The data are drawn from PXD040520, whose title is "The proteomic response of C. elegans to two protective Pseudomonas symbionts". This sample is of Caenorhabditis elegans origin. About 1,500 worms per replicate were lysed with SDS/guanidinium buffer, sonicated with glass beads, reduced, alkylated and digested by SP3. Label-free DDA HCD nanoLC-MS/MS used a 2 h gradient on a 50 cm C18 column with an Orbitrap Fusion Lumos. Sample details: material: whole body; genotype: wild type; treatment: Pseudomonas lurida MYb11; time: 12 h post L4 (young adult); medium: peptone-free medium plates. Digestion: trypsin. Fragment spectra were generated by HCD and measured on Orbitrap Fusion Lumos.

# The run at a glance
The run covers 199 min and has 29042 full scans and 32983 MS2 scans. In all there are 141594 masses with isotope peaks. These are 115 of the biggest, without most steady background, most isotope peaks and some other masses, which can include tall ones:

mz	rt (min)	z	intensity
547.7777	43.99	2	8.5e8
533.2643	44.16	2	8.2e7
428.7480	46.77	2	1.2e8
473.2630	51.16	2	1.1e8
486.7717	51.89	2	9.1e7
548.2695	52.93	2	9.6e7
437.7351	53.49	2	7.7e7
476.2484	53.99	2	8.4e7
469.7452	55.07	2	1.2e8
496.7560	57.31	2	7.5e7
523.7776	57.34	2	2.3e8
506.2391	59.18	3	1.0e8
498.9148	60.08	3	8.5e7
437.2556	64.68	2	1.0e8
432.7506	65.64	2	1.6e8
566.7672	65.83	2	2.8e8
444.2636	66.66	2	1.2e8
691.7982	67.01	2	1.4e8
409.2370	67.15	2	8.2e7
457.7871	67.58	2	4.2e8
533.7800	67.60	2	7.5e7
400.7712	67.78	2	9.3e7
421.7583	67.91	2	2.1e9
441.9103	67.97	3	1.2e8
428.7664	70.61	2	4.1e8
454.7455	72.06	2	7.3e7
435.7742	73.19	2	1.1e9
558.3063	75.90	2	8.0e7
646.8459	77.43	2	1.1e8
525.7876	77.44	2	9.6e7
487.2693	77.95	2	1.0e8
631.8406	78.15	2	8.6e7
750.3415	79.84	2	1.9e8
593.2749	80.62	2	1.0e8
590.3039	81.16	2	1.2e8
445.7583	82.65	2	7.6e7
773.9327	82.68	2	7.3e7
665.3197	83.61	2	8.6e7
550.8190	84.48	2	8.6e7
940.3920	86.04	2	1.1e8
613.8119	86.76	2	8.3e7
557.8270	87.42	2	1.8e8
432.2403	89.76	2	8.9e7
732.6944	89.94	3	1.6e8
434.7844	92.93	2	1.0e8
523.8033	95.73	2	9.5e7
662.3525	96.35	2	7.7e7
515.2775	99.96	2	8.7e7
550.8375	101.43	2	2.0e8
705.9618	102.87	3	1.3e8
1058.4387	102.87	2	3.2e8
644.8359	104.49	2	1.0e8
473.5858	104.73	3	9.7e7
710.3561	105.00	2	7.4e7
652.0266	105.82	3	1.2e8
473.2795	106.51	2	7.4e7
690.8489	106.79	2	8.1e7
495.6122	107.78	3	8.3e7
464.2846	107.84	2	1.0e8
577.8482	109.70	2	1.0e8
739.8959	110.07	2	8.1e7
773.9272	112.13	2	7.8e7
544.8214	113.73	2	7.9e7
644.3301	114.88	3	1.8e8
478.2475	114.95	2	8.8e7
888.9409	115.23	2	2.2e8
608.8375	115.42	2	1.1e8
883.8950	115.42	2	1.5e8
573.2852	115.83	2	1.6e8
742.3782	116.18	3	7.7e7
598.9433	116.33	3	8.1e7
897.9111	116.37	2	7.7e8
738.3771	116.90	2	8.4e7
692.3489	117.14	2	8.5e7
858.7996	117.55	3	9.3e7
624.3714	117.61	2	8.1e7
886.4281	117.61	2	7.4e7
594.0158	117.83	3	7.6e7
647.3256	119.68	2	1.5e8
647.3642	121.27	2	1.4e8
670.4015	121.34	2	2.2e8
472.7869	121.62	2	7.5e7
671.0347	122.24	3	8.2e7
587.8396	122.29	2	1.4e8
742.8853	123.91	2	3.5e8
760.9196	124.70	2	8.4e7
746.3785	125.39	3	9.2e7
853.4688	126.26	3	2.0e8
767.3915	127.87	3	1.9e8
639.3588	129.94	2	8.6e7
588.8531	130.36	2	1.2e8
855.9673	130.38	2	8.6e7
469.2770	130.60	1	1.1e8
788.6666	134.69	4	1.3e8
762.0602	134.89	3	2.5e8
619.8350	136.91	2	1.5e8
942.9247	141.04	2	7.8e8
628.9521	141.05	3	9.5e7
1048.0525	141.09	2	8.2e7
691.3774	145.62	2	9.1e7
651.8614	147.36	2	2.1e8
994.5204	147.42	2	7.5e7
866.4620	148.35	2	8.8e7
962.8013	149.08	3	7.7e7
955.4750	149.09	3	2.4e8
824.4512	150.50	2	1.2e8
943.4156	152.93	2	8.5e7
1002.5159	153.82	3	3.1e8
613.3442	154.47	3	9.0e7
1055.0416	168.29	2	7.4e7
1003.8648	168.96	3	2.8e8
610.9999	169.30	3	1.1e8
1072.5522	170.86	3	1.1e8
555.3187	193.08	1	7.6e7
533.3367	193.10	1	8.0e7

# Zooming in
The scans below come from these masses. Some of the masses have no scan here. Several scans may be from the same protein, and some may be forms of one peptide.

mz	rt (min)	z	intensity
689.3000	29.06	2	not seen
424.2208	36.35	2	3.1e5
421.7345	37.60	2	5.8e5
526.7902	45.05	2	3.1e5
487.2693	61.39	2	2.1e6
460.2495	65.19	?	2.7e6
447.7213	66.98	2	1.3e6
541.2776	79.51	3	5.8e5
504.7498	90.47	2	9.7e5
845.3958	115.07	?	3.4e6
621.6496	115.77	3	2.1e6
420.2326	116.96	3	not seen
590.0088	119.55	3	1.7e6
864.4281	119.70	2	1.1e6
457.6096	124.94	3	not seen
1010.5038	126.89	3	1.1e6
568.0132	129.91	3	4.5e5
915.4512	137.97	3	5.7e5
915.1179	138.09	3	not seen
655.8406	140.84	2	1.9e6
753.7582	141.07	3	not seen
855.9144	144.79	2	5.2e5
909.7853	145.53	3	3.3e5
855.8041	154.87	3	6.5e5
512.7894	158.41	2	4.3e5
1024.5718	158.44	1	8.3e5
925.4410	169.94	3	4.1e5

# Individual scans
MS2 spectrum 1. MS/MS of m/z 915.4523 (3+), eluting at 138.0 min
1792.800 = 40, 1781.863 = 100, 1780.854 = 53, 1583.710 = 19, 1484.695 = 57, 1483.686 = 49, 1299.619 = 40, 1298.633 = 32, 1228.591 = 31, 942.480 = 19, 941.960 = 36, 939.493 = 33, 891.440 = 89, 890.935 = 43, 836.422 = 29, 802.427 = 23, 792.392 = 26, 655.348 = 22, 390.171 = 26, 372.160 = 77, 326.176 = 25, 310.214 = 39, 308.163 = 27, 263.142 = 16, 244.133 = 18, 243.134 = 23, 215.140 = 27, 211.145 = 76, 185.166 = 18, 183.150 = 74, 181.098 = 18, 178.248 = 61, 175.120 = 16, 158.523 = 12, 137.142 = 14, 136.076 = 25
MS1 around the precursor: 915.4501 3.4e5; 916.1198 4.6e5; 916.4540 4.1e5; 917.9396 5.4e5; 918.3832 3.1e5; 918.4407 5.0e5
Fragment ions: 175.120 (y1), 655.348 (y5), 802.427 (y6), 939.493 (y7), 1298.633 (y10), 1483.686 (y12), 1780.854 (y15), 890.935 (y15^2), 243.134 (b2), 390.171 (b3), 372.160 (b3-18), 215.140 (a2), 310.214 (internal-PIV), 136.076 (imm(Y)), 891.440 (y15^2 M+1), 1484.695 (y12 M+1), 1781.863 (y15 M+1)
Leading candidate: ELM(+15.99)PIVYTPTVGQAC(+57.02)QHFGFIYR via the M+1 peak
Estimated probability: 90%
Could also be: none close
From: Malic enzyme (men-1, Q9U296)

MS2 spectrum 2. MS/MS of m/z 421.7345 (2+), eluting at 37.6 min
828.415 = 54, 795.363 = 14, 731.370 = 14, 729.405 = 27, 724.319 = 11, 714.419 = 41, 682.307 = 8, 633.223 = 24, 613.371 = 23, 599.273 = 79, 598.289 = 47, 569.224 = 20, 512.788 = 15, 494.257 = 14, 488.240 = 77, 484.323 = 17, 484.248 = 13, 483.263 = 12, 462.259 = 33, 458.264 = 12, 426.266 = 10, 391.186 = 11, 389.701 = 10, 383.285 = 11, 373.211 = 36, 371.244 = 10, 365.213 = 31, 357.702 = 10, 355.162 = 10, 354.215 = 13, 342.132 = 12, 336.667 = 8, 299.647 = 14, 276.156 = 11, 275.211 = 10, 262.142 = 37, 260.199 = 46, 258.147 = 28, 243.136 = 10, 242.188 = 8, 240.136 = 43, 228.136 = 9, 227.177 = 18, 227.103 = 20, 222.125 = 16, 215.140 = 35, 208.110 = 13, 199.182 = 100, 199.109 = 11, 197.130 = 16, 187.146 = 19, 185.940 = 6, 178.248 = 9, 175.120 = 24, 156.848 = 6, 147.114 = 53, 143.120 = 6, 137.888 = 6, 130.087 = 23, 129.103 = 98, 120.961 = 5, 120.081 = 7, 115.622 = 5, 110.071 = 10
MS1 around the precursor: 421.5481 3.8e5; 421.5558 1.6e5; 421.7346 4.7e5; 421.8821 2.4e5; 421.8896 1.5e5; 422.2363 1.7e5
Fragment ions: 147.114 (y1), 262.142 (y2), 391.186 (y3), 488.240 (y4), 227.177 (b2), 129.103 (y1-18), 130.087 (y1-17), 598.289 (y5-18), 599.273 (y5-17), 299.647 (y5-18^2), 199.182 (a2), 342.132 (internal-PED), 355.162 (internal-QPE)
Leading candidate: LIQPEDK
Estimated probability: 95%
Could also be: none close
From: Moesin/ezrin/radixin homolog 1 (frm-1, G5EEG8)

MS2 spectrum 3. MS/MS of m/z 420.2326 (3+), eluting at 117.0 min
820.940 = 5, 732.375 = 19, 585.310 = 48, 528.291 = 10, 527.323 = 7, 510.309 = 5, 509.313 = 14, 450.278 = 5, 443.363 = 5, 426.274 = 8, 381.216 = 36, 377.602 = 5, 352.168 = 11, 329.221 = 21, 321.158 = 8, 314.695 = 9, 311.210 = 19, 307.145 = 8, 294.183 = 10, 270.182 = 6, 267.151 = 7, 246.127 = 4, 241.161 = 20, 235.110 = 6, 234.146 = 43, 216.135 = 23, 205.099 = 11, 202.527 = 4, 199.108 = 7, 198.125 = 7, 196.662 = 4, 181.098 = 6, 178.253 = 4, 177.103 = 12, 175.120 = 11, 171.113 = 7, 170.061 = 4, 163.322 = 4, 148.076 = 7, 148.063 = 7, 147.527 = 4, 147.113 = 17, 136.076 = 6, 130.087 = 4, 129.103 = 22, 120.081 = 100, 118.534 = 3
Fragment ions: 147.113 (y1), 234.146 (y2), 381.216 (y3), 528.291 (y4), 585.310 (y5), 732.375 (y6), 216.135 (b2), 329.221 (b3), 426.274 (b4), 527.323 (b5), 129.103 (y1-18), 130.087 (y1-17), 198.125 (b2-18), 199.108 (b2-17), 311.210 (b3-18), 509.313 (b5-18), 177.103 (internal-FG-28), 205.099 (internal-FG), 235.110 (internal-FS), 352.168 (internal-FGF), 120.081 (imm(F))
Leading candidate: SKLPTFGFFSK
Estimated probability: 99%
Could also be: none close
From: Moesin/ezrin/radixin homolog 1 (frm-1, G5EEG8)

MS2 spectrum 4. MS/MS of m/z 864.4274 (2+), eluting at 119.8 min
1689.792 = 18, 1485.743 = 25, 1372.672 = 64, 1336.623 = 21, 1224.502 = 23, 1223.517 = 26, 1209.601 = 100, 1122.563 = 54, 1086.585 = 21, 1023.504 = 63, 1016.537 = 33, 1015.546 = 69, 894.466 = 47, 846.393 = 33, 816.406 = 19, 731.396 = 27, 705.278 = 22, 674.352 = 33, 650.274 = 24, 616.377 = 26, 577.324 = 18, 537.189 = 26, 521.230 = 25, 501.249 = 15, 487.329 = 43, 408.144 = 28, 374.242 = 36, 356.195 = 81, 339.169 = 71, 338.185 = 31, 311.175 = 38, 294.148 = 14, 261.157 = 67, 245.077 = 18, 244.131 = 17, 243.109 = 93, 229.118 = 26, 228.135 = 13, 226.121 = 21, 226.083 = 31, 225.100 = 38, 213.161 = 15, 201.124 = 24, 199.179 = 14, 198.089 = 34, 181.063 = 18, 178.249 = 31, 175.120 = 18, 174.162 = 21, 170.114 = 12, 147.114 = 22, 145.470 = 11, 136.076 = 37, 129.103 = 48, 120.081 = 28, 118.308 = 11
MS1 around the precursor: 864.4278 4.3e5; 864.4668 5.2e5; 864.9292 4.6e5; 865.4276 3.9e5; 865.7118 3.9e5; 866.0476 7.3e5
Fragment ions: 147.114 (y1), 261.157 (y2), 374.242 (y3), 487.329 (y4), 616.377 (y5), 731.396 (y6), 894.466 (y7), 1023.504 (y8), 1122.563 (y9), 1209.601 (y10), 1372.672 (y11), 1485.743 (y12), 243.109 (b2), 356.195 (b3), 129.103 (y1-18), 244.131 (y2-17), 225.100 (b2-18), 226.083 (b2-17), 338.185 (b3-18), 339.169 (b3-17), 501.249 (b4-18), 1223.517 (b10-18), 1224.502 (b10-17), 1336.623 (b11-18), 201.124 (internal-VE-28), 228.135 (internal-NL), 229.118 (internal-VE), 245.077 (internal-DE), 408.144 (internal-EYD), 521.230 (internal-YDEL), 537.189 (internal-EYDE), 136.076 (imm(Y))
Leading candidate: QNLYSVEYDELINK
Estimated probability: 99%
Could also be: none close
From: Malic enzyme (men-1, Q9U296)

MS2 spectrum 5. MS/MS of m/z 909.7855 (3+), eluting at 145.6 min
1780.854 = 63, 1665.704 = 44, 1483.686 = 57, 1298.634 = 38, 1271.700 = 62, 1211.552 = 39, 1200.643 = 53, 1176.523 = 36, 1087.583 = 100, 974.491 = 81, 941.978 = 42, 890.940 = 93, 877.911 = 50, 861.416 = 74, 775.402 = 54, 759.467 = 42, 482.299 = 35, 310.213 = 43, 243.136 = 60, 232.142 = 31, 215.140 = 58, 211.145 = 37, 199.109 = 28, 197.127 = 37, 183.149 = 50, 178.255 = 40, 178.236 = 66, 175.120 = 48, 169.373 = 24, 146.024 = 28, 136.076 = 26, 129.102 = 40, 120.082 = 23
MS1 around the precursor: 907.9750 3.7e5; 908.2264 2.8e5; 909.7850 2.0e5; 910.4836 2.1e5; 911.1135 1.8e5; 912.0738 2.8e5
Fragment ions: 175.120 (y1), 1298.634 (y10), 1483.686 (y12), 1780.854 (y15), 890.940 (y15^2), 243.136 (b2), 215.140 (a2), 310.213 (internal-PIV), 120.082 (imm(F)), 136.076 (imm(Y))
Leading candidate: ELMPIVYTPTVGQAC(+57.02)QHFGFIYR
Estimated probability: 60%
Could also be: none close
From: Malic enzyme (men-1, Q9U296), if the peptide is right

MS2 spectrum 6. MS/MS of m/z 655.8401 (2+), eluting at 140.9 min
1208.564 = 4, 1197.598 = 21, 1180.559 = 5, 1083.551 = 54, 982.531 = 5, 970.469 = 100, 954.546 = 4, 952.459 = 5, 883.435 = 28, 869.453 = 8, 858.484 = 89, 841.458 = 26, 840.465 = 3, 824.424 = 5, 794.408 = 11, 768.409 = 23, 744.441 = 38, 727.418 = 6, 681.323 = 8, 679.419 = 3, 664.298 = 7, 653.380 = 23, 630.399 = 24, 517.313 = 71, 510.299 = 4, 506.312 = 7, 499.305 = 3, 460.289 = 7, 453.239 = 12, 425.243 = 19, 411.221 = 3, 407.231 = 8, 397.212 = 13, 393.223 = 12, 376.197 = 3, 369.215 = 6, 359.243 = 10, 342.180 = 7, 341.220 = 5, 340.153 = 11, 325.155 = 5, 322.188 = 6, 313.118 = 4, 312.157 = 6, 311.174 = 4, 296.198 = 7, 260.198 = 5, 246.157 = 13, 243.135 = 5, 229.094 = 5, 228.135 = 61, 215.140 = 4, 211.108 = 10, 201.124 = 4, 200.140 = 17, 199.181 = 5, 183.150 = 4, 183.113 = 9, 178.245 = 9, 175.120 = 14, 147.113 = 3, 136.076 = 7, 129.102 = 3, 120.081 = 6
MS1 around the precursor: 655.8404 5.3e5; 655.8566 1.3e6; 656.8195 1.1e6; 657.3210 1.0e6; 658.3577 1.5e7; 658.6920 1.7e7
Fragment ions: 175.120 (y1), 322.188 (y2), 393.223 (y3), 506.312 (y4), 653.380 (y5), 768.409 (y6), 883.435 (y7), 970.469 (y8), 1083.551 (y9), 1197.598 (y10), 228.135 (b2), 341.220 (b3), 376.197 (y3-17), 952.459 (y8-18), 1180.559 (y10-17), 211.108 (b2-17), 411.221 (b4-17), 200.140 (a2), 183.113 (internal-IS-18), 201.124 (internal-IS), 120.081 (imm(F))
Leading candidate: INISDDFLAFR
Estimated probability: 99%
Could also be: none close
From: Probable mannose-6-phosphate isomerase (ZK632.4, P34650)

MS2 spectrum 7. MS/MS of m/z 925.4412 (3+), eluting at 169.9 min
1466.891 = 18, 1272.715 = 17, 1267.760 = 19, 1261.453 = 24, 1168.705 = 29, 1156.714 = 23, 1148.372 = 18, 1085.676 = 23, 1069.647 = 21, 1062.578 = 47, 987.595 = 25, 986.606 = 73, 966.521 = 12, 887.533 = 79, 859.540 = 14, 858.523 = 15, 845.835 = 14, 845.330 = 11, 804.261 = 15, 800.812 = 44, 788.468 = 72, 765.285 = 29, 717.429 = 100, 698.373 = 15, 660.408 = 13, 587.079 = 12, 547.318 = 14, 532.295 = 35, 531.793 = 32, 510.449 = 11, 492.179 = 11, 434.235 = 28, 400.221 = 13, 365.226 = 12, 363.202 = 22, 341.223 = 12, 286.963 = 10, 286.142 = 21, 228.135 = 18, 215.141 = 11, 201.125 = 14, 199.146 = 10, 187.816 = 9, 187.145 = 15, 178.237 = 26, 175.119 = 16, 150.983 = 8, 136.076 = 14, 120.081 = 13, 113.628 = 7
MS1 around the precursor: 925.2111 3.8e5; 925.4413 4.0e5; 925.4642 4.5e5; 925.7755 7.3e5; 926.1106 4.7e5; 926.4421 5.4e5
Fragment ions: 175.119 (y1), 363.202 (y3), 434.235 (y4), 547.318 (y5), 660.408 (y6), 717.429 (y7), 788.468 (y8), 887.533 (y9), 986.606 (y10), 1085.676 (y11), 1156.714 (y12), 804.261 (b6), 1148.372 (b9), 1261.453 (b10), 199.146 (internal-VV), 228.135 (internal-VAG), 400.221 (internal-IQGT), 120.081 (imm(F)), 136.076 (imm(Y))
Leading candidate: GEYC(+57.02)M(+15.99)FNDDIQGTAAVVVAGLLASTR
Estimated probability: 99%
Could also be: none close
From: Malic enzyme (men-1, Q9U296)

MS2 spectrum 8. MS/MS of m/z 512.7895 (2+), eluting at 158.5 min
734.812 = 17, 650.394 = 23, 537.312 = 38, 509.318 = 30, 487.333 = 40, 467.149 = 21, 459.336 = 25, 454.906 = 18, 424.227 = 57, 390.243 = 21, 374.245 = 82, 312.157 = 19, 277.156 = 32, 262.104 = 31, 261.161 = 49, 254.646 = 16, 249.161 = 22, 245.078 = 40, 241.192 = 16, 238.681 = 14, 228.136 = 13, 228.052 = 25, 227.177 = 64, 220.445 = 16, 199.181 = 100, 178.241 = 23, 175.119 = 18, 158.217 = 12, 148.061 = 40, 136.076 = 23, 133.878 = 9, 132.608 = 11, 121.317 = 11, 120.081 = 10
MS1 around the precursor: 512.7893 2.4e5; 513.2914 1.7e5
Fragment ions: 148.061 (y1), 262.104 (y2), 227.177 (b2), 374.245 (b3), 487.333 (b4), 650.394 (b5), 245.078 (y2-17), 199.181 (a2), 459.336 (a4), 228.136 (internal-LN), 249.161 (internal-LY-28), 261.161 (internal-IF), 277.156 (internal-LY), 390.243 (internal-LYL), 424.227 (internal-FLY), 537.312 (internal-IFLY), 120.081 (imm(F)), 136.076 (imm(Y))
Leading candidate: LIFLYLNE
Estimated probability: 99%
Could also be: none close
From: ATP synthase subunit a (atp-6, P24888)

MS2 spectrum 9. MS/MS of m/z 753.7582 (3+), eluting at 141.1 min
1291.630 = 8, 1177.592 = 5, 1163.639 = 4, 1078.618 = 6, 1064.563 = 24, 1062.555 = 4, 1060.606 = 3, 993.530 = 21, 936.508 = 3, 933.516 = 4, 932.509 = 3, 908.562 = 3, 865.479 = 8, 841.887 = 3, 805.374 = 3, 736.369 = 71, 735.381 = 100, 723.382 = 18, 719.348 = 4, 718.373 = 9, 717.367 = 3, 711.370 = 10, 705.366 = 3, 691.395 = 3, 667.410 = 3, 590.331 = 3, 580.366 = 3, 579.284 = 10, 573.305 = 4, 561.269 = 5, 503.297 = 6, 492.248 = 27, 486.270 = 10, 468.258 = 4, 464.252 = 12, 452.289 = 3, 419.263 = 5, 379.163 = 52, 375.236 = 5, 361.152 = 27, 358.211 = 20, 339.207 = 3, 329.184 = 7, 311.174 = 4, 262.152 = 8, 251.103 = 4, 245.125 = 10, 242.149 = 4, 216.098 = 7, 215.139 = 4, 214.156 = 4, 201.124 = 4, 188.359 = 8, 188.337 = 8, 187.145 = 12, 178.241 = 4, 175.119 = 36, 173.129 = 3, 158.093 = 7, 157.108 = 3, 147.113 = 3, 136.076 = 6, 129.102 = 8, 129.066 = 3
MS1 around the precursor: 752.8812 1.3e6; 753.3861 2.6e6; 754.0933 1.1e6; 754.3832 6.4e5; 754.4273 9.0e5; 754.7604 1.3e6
Fragment ions: 147.113 (y1), 187.145 (y3^2), 865.479 (y7), 936.508 (y8), 993.530 (y9), 1064.563 (y10), 1163.639 (y11), 201.124 (b2), 242.149 (b5^2), 667.410 (b7), 419.263 (b9^2), 908.562 (b10), 129.102 (y1-18), 573.305 (y11-18^2), 1078.618 (b12-18), 173.129 (a2)
Leading candidate: TVKPGALIGASTVAGAFTEDIIK
Estimated probability: 99%
Could also be: none close
From: Malic enzyme (men-1, Q9U296)

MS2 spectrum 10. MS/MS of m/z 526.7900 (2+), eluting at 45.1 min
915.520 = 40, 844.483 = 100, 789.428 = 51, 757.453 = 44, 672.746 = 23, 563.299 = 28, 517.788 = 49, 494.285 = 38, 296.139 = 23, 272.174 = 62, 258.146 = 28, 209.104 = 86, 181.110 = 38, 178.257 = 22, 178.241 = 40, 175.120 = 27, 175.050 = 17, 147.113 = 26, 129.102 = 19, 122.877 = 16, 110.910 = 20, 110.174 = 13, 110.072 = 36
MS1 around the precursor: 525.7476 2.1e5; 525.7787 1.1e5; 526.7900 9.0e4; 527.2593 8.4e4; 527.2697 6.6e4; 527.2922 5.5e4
Fragment ions: 147.113 (y1), 757.453 (y7), 844.483 (y8), 915.520 (y9), 209.104 (b2), 296.139 (b3), 563.299 (b6), 129.102 (y1-18), 258.146 (y2-18), 181.110 (a2), 517.788 (p-18^2), 110.072 (imm(H))
Leading candidate: HASPVATLEK
Estimated probability: 99%
Could also be: none close
From: Moesin/ezrin/radixin homolog 1 (frm-1, G5EEG8)

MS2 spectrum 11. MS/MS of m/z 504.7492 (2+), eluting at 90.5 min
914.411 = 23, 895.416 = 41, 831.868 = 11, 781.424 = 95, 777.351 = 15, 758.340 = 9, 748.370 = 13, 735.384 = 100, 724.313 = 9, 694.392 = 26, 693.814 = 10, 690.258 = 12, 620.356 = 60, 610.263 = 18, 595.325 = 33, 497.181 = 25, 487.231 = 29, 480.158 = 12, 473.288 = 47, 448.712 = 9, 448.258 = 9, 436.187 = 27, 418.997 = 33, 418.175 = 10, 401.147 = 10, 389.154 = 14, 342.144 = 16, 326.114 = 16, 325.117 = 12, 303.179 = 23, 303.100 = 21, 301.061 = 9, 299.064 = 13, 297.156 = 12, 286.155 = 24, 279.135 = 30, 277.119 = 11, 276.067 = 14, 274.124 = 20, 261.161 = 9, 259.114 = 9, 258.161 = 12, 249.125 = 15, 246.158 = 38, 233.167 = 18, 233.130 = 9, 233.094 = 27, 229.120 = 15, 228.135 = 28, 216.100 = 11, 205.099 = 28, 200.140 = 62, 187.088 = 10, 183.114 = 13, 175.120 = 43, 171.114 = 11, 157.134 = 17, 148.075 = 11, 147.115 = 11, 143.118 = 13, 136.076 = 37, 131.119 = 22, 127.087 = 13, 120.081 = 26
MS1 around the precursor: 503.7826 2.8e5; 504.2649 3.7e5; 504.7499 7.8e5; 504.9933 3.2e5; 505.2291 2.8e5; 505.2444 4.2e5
Fragment ions: 175.120 (y1), 303.179 (y3), 473.288 (y5), 620.356 (y6), 735.384 (y7), 895.416 (y8), 274.124 (b2), 389.154 (b3), 286.155 (y3-17), 480.158 (internal-C(+57.02)DFG), 120.081 (imm(F))
Leading candidate: LC(+57.02)DFGIAGR
Estimated probability: 99%
Could also be: none close
From: Dual specificity mitogen-activated protein kinase kinase mek-1 (mek-1, Q21307)

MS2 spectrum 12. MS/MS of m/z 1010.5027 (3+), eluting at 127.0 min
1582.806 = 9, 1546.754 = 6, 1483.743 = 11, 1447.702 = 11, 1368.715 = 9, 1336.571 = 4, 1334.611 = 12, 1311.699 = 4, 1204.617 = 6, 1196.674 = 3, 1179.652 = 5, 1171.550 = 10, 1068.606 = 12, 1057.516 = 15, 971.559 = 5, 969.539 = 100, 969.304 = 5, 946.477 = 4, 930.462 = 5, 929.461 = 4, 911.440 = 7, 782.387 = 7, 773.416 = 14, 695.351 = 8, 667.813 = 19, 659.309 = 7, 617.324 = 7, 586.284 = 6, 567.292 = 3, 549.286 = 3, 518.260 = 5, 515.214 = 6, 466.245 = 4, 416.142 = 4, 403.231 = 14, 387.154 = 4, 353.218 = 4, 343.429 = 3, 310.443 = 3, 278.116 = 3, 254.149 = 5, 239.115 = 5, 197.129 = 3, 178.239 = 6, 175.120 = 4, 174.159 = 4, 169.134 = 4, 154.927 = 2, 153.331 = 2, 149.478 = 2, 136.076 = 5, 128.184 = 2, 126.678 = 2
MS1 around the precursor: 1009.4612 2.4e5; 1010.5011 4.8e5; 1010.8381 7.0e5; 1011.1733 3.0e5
Fragment ions: 175.120 (y1), 403.231 (y3), 518.260 (y4), 617.324 (y5), 773.416 (y7), 969.539 (y9), 1068.606 (y10), 1196.674 (y11), 1311.699 (y12), 1368.715 (y13), 1483.743 (y14), 1582.806 (y15), 239.115 (b2), 466.245 (b4), 567.292 (b5), 695.351 (b6), 782.387 (b7), 929.461 (b8), 1057.516 (b9), 1171.550 (b10), 586.284 (b10^2), 1334.611 (b11), 667.813 (b11^2), 1447.702 (b12), 1546.754 (b13), 1179.652 (y11-17), 549.286 (b5-18), 911.440 (b8-18), 659.309 (b11-17^2), 169.134 (internal-VP-28), 197.129 (internal-VP), 254.149 (internal-PVG), 278.116 (internal-NY), 353.218 (internal-VPVG), 387.154 (internal-VDGD), 416.142 (internal-DGDQ), 136.076 (imm(Y))
Leading candidate: HTVQTQSFQNYIVDGDQVPVGVVDVER
Estimated probability: 99%
Could also be: none close
From: Moesin/ezrin/radixin homolog 1 (frm-1, G5EEG8)

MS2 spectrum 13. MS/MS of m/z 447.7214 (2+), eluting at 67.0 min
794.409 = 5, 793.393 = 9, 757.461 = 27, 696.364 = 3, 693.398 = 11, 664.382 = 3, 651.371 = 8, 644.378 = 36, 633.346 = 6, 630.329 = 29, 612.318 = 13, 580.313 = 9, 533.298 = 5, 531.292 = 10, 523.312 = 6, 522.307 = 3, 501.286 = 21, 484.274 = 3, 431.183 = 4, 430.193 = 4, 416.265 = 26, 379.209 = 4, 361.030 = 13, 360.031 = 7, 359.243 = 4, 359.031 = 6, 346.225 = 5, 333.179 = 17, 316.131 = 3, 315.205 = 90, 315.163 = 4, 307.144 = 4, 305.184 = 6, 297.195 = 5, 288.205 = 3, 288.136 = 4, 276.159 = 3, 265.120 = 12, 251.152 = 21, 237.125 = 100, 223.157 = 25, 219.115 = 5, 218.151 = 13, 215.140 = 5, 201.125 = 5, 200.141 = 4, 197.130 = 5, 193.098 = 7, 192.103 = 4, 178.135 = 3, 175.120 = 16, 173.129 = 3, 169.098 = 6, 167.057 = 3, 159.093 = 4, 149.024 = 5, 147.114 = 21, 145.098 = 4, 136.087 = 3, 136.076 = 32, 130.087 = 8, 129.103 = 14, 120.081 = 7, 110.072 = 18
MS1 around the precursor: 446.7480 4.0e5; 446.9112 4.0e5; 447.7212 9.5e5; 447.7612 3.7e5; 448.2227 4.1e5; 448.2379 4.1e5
Fragment ions: 147.114 (y1), 218.151 (y2), 315.205 (y3), 501.286 (y4), 630.329 (y5), 793.393 (y6), 265.120 (b2), 129.103 (y1-18), 130.087 (y1-17), 200.141 (y2-18), 201.125 (y2-17), 297.195 (y3-18), 612.318 (y5-18), 237.125 (a2), 169.098 (internal-PA), 288.136 (internal-EW-28), 316.131 (internal-EW), 136.076 (imm(Y)), 159.093 (imm(W))
Leading candidate: TYEWPAK
Estimated probability: 99%
Could also be: none close
From: Malic enzyme (men-1, Q9U296)
Probably co-isolated: HLIDGIAR [z=2] - 175.120 (y1), 251.152 (b2), 359.243 (y3), 416.265 (y4), 531.292 (y5), 644.378 (y6), 757.461 (y7)

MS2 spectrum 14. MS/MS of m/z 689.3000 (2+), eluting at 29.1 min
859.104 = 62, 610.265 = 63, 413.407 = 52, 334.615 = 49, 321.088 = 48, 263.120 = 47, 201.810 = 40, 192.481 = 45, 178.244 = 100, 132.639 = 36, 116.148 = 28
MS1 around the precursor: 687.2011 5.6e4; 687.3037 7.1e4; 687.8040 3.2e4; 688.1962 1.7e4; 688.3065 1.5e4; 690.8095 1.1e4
Fragment ions: 610.265 (b6)
Leading candidate: (-17.03)-QAGC(+57.02)PLYM(+15.99)GPER
Estimated probability: 60%
Could also be: none close
From: Dual specificity mitogen-activated protein kinase kinase mek-1 (mek-1, Q21307), if the peptide is right

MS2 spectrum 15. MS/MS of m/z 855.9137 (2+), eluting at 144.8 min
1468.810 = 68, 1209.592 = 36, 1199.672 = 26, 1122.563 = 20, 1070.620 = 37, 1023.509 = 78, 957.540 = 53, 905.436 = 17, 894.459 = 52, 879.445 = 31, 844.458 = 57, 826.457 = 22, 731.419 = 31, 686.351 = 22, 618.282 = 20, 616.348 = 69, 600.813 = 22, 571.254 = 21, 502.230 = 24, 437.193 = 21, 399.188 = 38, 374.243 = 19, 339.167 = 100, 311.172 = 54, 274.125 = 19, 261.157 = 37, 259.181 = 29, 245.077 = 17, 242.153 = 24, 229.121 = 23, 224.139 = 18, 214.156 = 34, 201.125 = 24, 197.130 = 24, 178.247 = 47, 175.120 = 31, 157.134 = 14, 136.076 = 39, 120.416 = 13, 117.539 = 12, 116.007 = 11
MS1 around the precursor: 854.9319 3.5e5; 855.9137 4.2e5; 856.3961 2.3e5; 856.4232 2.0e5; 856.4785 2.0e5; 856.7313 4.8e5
Relative to scan 4, the neutral mass is about 17.03 Da lighter. Recurring here: that scan's y2, y3, y7, y8, y9 and y10. Moved by the same mass: that scan's b3 to 339.167.
Fragment ions: 261.157 (y2), 374.243 (y3), 894.459 (y7), 1023.509 (y8), 1122.563 (y9), 1209.592 (y10), 339.167 (b3), 502.230 (b4), 571.254 (b5-18), 311.172 (a3), 136.076 (imm(Y))
Leading candidate: (-17.03)-QNLYSVEYDELINK
Estimated probability: 99%
Could also be: none close
From: Malic enzyme (men-1, Q9U296)

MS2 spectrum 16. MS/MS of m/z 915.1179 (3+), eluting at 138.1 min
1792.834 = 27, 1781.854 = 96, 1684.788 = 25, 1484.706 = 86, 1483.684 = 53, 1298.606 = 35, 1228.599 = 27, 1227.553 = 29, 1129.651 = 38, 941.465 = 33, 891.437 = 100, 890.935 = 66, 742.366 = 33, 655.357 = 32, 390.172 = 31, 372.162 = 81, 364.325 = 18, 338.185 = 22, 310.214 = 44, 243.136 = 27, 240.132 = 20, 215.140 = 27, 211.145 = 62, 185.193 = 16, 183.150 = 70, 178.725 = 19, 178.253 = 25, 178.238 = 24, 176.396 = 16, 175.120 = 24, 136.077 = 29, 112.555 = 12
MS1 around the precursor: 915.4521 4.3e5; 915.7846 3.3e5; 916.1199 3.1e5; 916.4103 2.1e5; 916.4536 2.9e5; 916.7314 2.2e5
Fragment ions: 175.120 (y1), 338.185 (y2), 655.357 (y5), 1227.553 (y9), 1298.606 (y10), 1483.684 (y12), 890.935 (y15^2), 941.465 (y16^2), 243.136 (b2), 390.172 (b3), 372.162 (b3-18), 215.140 (a2), 310.214 (internal-PIV), 136.077 (imm(Y)), 891.437 (y15^2 M+1)
Leading candidate: ELM(+15.99)PIVYTPTVGQAC(+57.02)QHFGFIYR
Estimated probability: 90%
Could also be: none close
From: Malic enzyme (men-1, Q9U296)

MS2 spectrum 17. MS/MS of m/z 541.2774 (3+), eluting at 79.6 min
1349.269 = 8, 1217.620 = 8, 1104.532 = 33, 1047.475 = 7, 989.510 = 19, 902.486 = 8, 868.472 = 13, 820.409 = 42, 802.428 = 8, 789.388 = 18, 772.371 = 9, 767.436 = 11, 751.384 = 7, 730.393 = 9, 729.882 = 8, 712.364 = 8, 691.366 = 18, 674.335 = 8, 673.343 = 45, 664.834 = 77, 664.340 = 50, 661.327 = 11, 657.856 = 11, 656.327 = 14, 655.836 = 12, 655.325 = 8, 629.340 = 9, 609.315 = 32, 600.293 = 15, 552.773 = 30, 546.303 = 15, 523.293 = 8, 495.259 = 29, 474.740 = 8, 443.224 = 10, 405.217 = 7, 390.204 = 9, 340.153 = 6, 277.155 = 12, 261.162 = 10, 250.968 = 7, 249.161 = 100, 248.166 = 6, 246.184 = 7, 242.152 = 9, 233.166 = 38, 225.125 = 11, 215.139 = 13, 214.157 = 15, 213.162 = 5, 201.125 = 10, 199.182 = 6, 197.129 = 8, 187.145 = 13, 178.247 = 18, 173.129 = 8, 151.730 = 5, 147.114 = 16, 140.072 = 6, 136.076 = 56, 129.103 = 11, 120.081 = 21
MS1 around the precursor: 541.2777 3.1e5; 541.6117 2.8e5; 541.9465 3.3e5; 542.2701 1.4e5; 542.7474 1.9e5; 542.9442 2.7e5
Fragment ions: 147.114 (y1), 390.204 (y3), 546.303 (y4), 661.327 (y5), 789.388 (y6), 902.486 (y7), 989.510 (y8), 495.259 (y8^2), 1104.532 (y9), 552.773 (y9^2), 1217.620 (y10), 609.315 (y10^2), 673.343 (y11^2), 729.882 (y12^2), 277.155 (b2), 405.217 (b3), 129.103 (y1-18), 772.371 (y6-17), 443.224 (y7-17^2), 664.340 (y11-18^2), 664.834 (b11-18^2), 249.161 (a2), 173.129 (internal-SL-28), 201.125 (internal-SL), 214.157 (internal-IQ-28), 242.152 (internal-IQ), 136.076 (imm(Y))
Leading candidate: YIQLDSLQDRNEK
Estimated probability: 99%
Could also be: none close
From: Malic enzyme (men-1, Q9U296)

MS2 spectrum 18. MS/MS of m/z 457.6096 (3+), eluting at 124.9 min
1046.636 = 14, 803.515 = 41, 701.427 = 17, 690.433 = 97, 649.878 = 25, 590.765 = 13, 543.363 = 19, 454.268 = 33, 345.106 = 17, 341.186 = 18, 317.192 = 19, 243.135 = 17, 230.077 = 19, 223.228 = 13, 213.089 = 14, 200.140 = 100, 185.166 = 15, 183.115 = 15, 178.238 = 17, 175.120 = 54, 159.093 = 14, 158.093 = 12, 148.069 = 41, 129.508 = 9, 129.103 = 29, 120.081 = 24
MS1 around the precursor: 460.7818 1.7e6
Fragment ions: 175.120 (y1), 317.192 (y3), 543.363 (y5), 690.433 (y6), 803.515 (y7), 1046.636 (y9), 158.093 (y1-17), 200.140 (a2), 213.089 (internal-PD), 454.268 (internal-IPDK), 120.081 (imm(F))
Leading candidate: NIPDKLFLLAAR
Estimated probability: 99%
Could also be: none close
From: Malic enzyme (men-1, Q9U296)

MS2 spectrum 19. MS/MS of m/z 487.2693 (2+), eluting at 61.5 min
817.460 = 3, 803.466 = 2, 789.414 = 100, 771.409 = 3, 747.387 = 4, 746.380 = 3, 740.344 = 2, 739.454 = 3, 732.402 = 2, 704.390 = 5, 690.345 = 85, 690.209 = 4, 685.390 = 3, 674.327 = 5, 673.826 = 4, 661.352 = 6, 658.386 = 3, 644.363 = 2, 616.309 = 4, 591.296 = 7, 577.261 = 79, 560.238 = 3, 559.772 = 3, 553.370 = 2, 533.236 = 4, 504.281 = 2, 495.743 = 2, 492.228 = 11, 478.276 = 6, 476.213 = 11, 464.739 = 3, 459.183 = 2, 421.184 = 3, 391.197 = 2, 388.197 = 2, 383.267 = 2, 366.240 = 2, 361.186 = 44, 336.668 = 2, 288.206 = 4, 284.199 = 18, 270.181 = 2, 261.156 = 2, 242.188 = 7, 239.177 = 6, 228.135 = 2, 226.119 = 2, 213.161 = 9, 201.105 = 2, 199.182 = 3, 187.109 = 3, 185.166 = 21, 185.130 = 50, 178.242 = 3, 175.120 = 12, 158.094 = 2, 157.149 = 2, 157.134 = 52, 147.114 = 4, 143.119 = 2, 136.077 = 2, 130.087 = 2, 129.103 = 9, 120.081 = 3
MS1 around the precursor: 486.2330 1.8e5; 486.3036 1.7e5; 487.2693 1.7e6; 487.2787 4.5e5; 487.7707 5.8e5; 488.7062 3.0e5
Fragment ions: 175.120 (y1), 361.186 (y3), 476.213 (y4), 577.261 (y5), 690.345 (y6), 789.414 (y7), 185.130 (b2), 284.199 (b3), 158.094 (y1-17), 459.183 (y4-17), 560.238 (y5-17), 336.668 (y6-18^2), 771.409 (y7-18), 157.134 (a2), 185.166 (internal-IV-28), 213.161 (internal-IV)
Leading candidate: AIVITDGER
Estimated probability: 99%
Could also be: none close
From: Malic enzyme (men-1, Q9U296)

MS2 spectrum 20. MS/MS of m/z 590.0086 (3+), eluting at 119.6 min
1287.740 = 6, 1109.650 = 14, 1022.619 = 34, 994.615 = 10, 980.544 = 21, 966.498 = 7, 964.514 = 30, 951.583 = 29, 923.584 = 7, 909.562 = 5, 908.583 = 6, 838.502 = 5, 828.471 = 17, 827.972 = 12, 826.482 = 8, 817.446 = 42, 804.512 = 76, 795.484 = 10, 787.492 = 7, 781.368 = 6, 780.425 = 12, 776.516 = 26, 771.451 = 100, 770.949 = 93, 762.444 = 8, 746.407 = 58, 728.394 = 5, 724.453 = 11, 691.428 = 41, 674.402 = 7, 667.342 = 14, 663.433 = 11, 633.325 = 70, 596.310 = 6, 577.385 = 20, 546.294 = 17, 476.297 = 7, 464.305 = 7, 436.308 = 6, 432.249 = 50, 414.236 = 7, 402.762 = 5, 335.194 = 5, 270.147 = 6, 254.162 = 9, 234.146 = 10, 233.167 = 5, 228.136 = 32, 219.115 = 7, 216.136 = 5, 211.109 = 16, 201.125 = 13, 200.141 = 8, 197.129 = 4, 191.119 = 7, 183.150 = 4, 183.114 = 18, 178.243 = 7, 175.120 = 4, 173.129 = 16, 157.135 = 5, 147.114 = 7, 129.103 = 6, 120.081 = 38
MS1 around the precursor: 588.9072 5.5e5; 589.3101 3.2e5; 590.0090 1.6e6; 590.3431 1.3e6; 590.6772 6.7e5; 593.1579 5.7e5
Fragment ions: 147.114 (y1), 234.146 (y2), 335.194 (y3), 432.249 (y4), 546.294 (y5), 633.325 (y6), 746.407 (y7), 817.446 (y8), 964.514 (y9), 1287.740 (y12), 770.949 (y14^2), 827.972 (y15^2), 228.136 (b2), 691.428 (b6), 804.512 (b7), 402.762 (b7^2), 951.583 (b8), 476.297 (b8^2), 1022.619 (b9), 129.103 (y1-18), 216.136 (y2-18), 414.236 (y4-18), 728.394 (y7-18), 762.444 (y14-17^2), 211.109 (b2-17), 674.402 (b6-17), 787.492 (b7-17), 200.141 (a2), 663.433 (a6), 776.516 (a7), 923.584 (a8), 173.129 (internal-LS-28), 183.114 (internal-LS-18), 191.119 (internal-FA-28), 201.125 (internal-LS), 219.115 (internal-FA), 254.162 (internal-PR), 577.385 (internal-PRPII), 724.453 (internal-PRPIIF), 120.081 (imm(F)), 771.451 (y14^2 M+1), 828.471 (y15^2 M+1)
Leading candidate: LNPRPIIFALSNPTSK
Estimated probability: 99%
Could also be: none close
From: Malic enzyme (men-1, Q9U296)

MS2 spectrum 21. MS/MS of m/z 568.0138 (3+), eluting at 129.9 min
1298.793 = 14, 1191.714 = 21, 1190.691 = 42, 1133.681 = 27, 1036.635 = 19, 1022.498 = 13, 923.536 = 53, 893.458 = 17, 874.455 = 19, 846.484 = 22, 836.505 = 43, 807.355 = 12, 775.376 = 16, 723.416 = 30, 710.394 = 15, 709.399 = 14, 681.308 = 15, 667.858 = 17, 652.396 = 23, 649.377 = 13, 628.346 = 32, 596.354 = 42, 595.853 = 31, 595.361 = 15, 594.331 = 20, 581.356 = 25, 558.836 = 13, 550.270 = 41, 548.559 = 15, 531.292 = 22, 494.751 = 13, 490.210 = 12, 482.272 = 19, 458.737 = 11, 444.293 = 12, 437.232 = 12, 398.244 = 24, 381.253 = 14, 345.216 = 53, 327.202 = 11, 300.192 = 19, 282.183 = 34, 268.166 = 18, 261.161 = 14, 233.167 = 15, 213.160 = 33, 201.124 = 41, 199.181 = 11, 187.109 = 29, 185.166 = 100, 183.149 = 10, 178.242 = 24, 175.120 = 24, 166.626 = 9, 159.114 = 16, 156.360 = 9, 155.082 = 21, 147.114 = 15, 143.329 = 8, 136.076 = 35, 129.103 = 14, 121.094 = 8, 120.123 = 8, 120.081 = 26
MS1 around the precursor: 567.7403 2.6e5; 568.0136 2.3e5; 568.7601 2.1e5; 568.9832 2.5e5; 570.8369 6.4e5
Fragment ions: 147.114 (y1), 345.216 (y3), 482.272 (y4), 595.361 (y5), 723.416 (y6), 836.505 (y7), 923.536 (y8), 1036.635 (y9), 1133.681 (y10), 1190.691 (y11), 595.853 (y11^2), 652.396 (y12^2), 213.160 (b2), 300.192 (b3), 129.103 (y1-18), 327.202 (y3-18), 558.836 (y10-17^2), 282.183 (b3-18), 381.253 (b4-18), 185.166 (a2), 155.082 (internal-GP), 159.114 (internal-SV-28), 187.109 (internal-SV), 201.124 (internal-LS), 268.166 (internal-LGP), 596.354 (y11^2 M+1)
Leading candidate: VLSVLGPLSIQIHPTK
Estimated probability: 99%
Could also be: none close
From: Probable mannose-6-phosphate isomerase (ZK632.4, P34650)

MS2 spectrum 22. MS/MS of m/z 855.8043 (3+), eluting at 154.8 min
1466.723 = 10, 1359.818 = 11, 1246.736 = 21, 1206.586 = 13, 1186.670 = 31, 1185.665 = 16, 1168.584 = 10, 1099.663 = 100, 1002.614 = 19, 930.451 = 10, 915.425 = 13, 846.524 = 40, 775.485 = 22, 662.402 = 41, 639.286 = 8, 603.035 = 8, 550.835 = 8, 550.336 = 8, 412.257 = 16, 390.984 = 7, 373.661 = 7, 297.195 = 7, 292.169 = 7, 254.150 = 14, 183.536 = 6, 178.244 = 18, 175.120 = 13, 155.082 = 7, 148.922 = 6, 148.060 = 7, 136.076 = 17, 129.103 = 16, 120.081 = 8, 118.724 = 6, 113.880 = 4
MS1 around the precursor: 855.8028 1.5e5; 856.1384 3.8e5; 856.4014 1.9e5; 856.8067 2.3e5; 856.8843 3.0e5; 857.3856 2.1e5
Fragment ions: 175.120 (y1), 662.402 (y6), 775.485 (y7), 846.524 (y8), 1002.614 (y10), 1099.663 (y11), 550.336 (y11^2), 1246.736 (y12), 1359.818 (y13), 1206.586 (b11), 155.082 (internal-PG), 254.150 (internal-PGV), 120.081 (imm(F)), 136.076 (imm(Y)), 550.835 (y11^2 M+1)
Leading candidate: LYKPGQGNNAYIFPGVALGAVLFR
Estimated probability: 90%
Could also be: none close
From: Malic enzyme (men-1, Q9U296)

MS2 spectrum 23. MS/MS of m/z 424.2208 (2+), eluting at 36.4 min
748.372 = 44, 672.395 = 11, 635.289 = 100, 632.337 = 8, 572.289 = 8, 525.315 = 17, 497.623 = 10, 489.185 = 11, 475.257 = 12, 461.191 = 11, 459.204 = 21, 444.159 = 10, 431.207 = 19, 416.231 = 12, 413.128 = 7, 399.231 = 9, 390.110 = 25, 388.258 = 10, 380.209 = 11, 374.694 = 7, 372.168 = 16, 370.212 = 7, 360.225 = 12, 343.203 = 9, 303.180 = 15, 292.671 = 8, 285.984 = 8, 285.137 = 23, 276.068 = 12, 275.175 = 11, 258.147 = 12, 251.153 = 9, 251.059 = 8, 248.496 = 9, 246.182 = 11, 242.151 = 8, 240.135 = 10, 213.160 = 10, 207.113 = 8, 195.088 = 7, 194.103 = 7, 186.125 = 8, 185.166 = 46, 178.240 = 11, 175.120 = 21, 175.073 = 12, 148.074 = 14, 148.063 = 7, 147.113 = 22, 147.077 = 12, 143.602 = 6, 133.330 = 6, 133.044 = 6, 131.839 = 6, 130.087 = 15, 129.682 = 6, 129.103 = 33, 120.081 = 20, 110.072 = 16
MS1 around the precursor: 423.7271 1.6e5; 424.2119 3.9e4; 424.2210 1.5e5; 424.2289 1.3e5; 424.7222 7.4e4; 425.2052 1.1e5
Fragment ions: 147.113 (y1), 246.182 (y2), 360.225 (y3), 475.257 (y4), 635.289 (y5), 748.372 (y6), 213.160 (b2), 129.103 (y1-18), 130.087 (y1-17), 343.203 (y3-17), 185.166 (a2), 390.110 (internal-C(+57.02)DN), 133.044 (imm(C(cam)))
Leading candidate: VLC(+57.02)DNVK
Estimated probability: 99%
Could also be: none close
From: Malic enzyme (men-1, Q9U296)
Probably co-isolated: SSFHIQK [z=2] - 175.073 (b2), 275.175 (y2), 388.258 (y3), 459.204 (b4), 525.315 (y4), 572.289 (b5)

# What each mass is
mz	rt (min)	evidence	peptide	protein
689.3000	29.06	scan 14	(-17.03)-QAGC(+57.02)PLYM(+15.99)GPER (uncertain)	mek-1, if the peptide is right
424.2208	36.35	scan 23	VLC(+57.02)DNVK	men-1
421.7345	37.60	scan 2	LIQPEDK	frm-1
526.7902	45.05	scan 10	HASPVATLEK	frm-1
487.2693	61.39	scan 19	AIVITDGER	men-1
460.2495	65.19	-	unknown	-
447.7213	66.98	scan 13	TYEWPAK	men-1
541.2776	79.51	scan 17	YIQLDSLQDRNEK	men-1
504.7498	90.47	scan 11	LC(+57.02)DFGIAGR	mek-1
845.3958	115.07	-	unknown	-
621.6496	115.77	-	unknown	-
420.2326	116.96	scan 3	SKLPTFGFFSK	frm-1
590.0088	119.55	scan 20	LNPRPIIFALSNPTSK	men-1
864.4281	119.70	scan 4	QNLYSVEYDELINK	men-1
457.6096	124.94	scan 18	NIPDKLFLLAAR	men-1
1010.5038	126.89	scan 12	HTVQTQSFQNYIVDGDQVPVGVVDVER	frm-1
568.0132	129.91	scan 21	VLSVLGPLSIQIHPTK	ZK632.4
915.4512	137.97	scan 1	ELM(+15.99)PIVYTPTVGQAC(+57.02)QHFGFIYR via the M+1 peak	men-1
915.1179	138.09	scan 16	ELM(+15.99)PIVYTPTVGQAC(+57.02)QHFGFIYR	men-1
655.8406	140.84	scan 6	INISDDFLAFR	ZK632.4
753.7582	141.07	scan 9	TVKPGALIGASTVAGAFTEDIIK	men-1
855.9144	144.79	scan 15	(-17.03)-QNLYSVEYDELINK	men-1
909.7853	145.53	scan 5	ELMPIVYTPTVGQAC(+57.02)QHFGFIYR (uncertain)	men-1, if the peptide is right
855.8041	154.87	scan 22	LYKPGQGNNAYIFPGVALGAVLFR	men-1
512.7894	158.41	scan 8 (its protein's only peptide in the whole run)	LIFLYLNE	atp-6 (rests on one peptide)
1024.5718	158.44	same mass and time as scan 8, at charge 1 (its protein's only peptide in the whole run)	LIFLYLNE	atp-6 (rests on one peptide)
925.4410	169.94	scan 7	GEYC(+57.02)M(+15.99)FNDDIQGTAAVVVAGLLASTR	men-1

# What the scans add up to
- Scans 1, 4, 7, 9, 13, 15, 16, 17, 18, 19, 20, 22 and 23: 11 peptides of Malic enzyme (men-1, Q9U296). These scans cover residues 108-120, 125-154, 185-193, 299-324, 409-431, 436-451, 484-507, 510-521 and 581-601 of its 620 residues. Scan 5 may belong here too.
- Scans 2, 3, 10 and 12: 4 peptides of Moesin/ezrin/radixin homolog 1 (frm-1, G5EEG8). These scans cover residues 310-316, 1207-1217, 1345-1354 and 4486-4512 of its 4648 residues.
- Scans 6 and 21: 2 peptides of Probable mannose-6-phosphate isomerase (ZK632.4, P34650). These scans cover residues 89-104 and 386-396 of its 416 residues.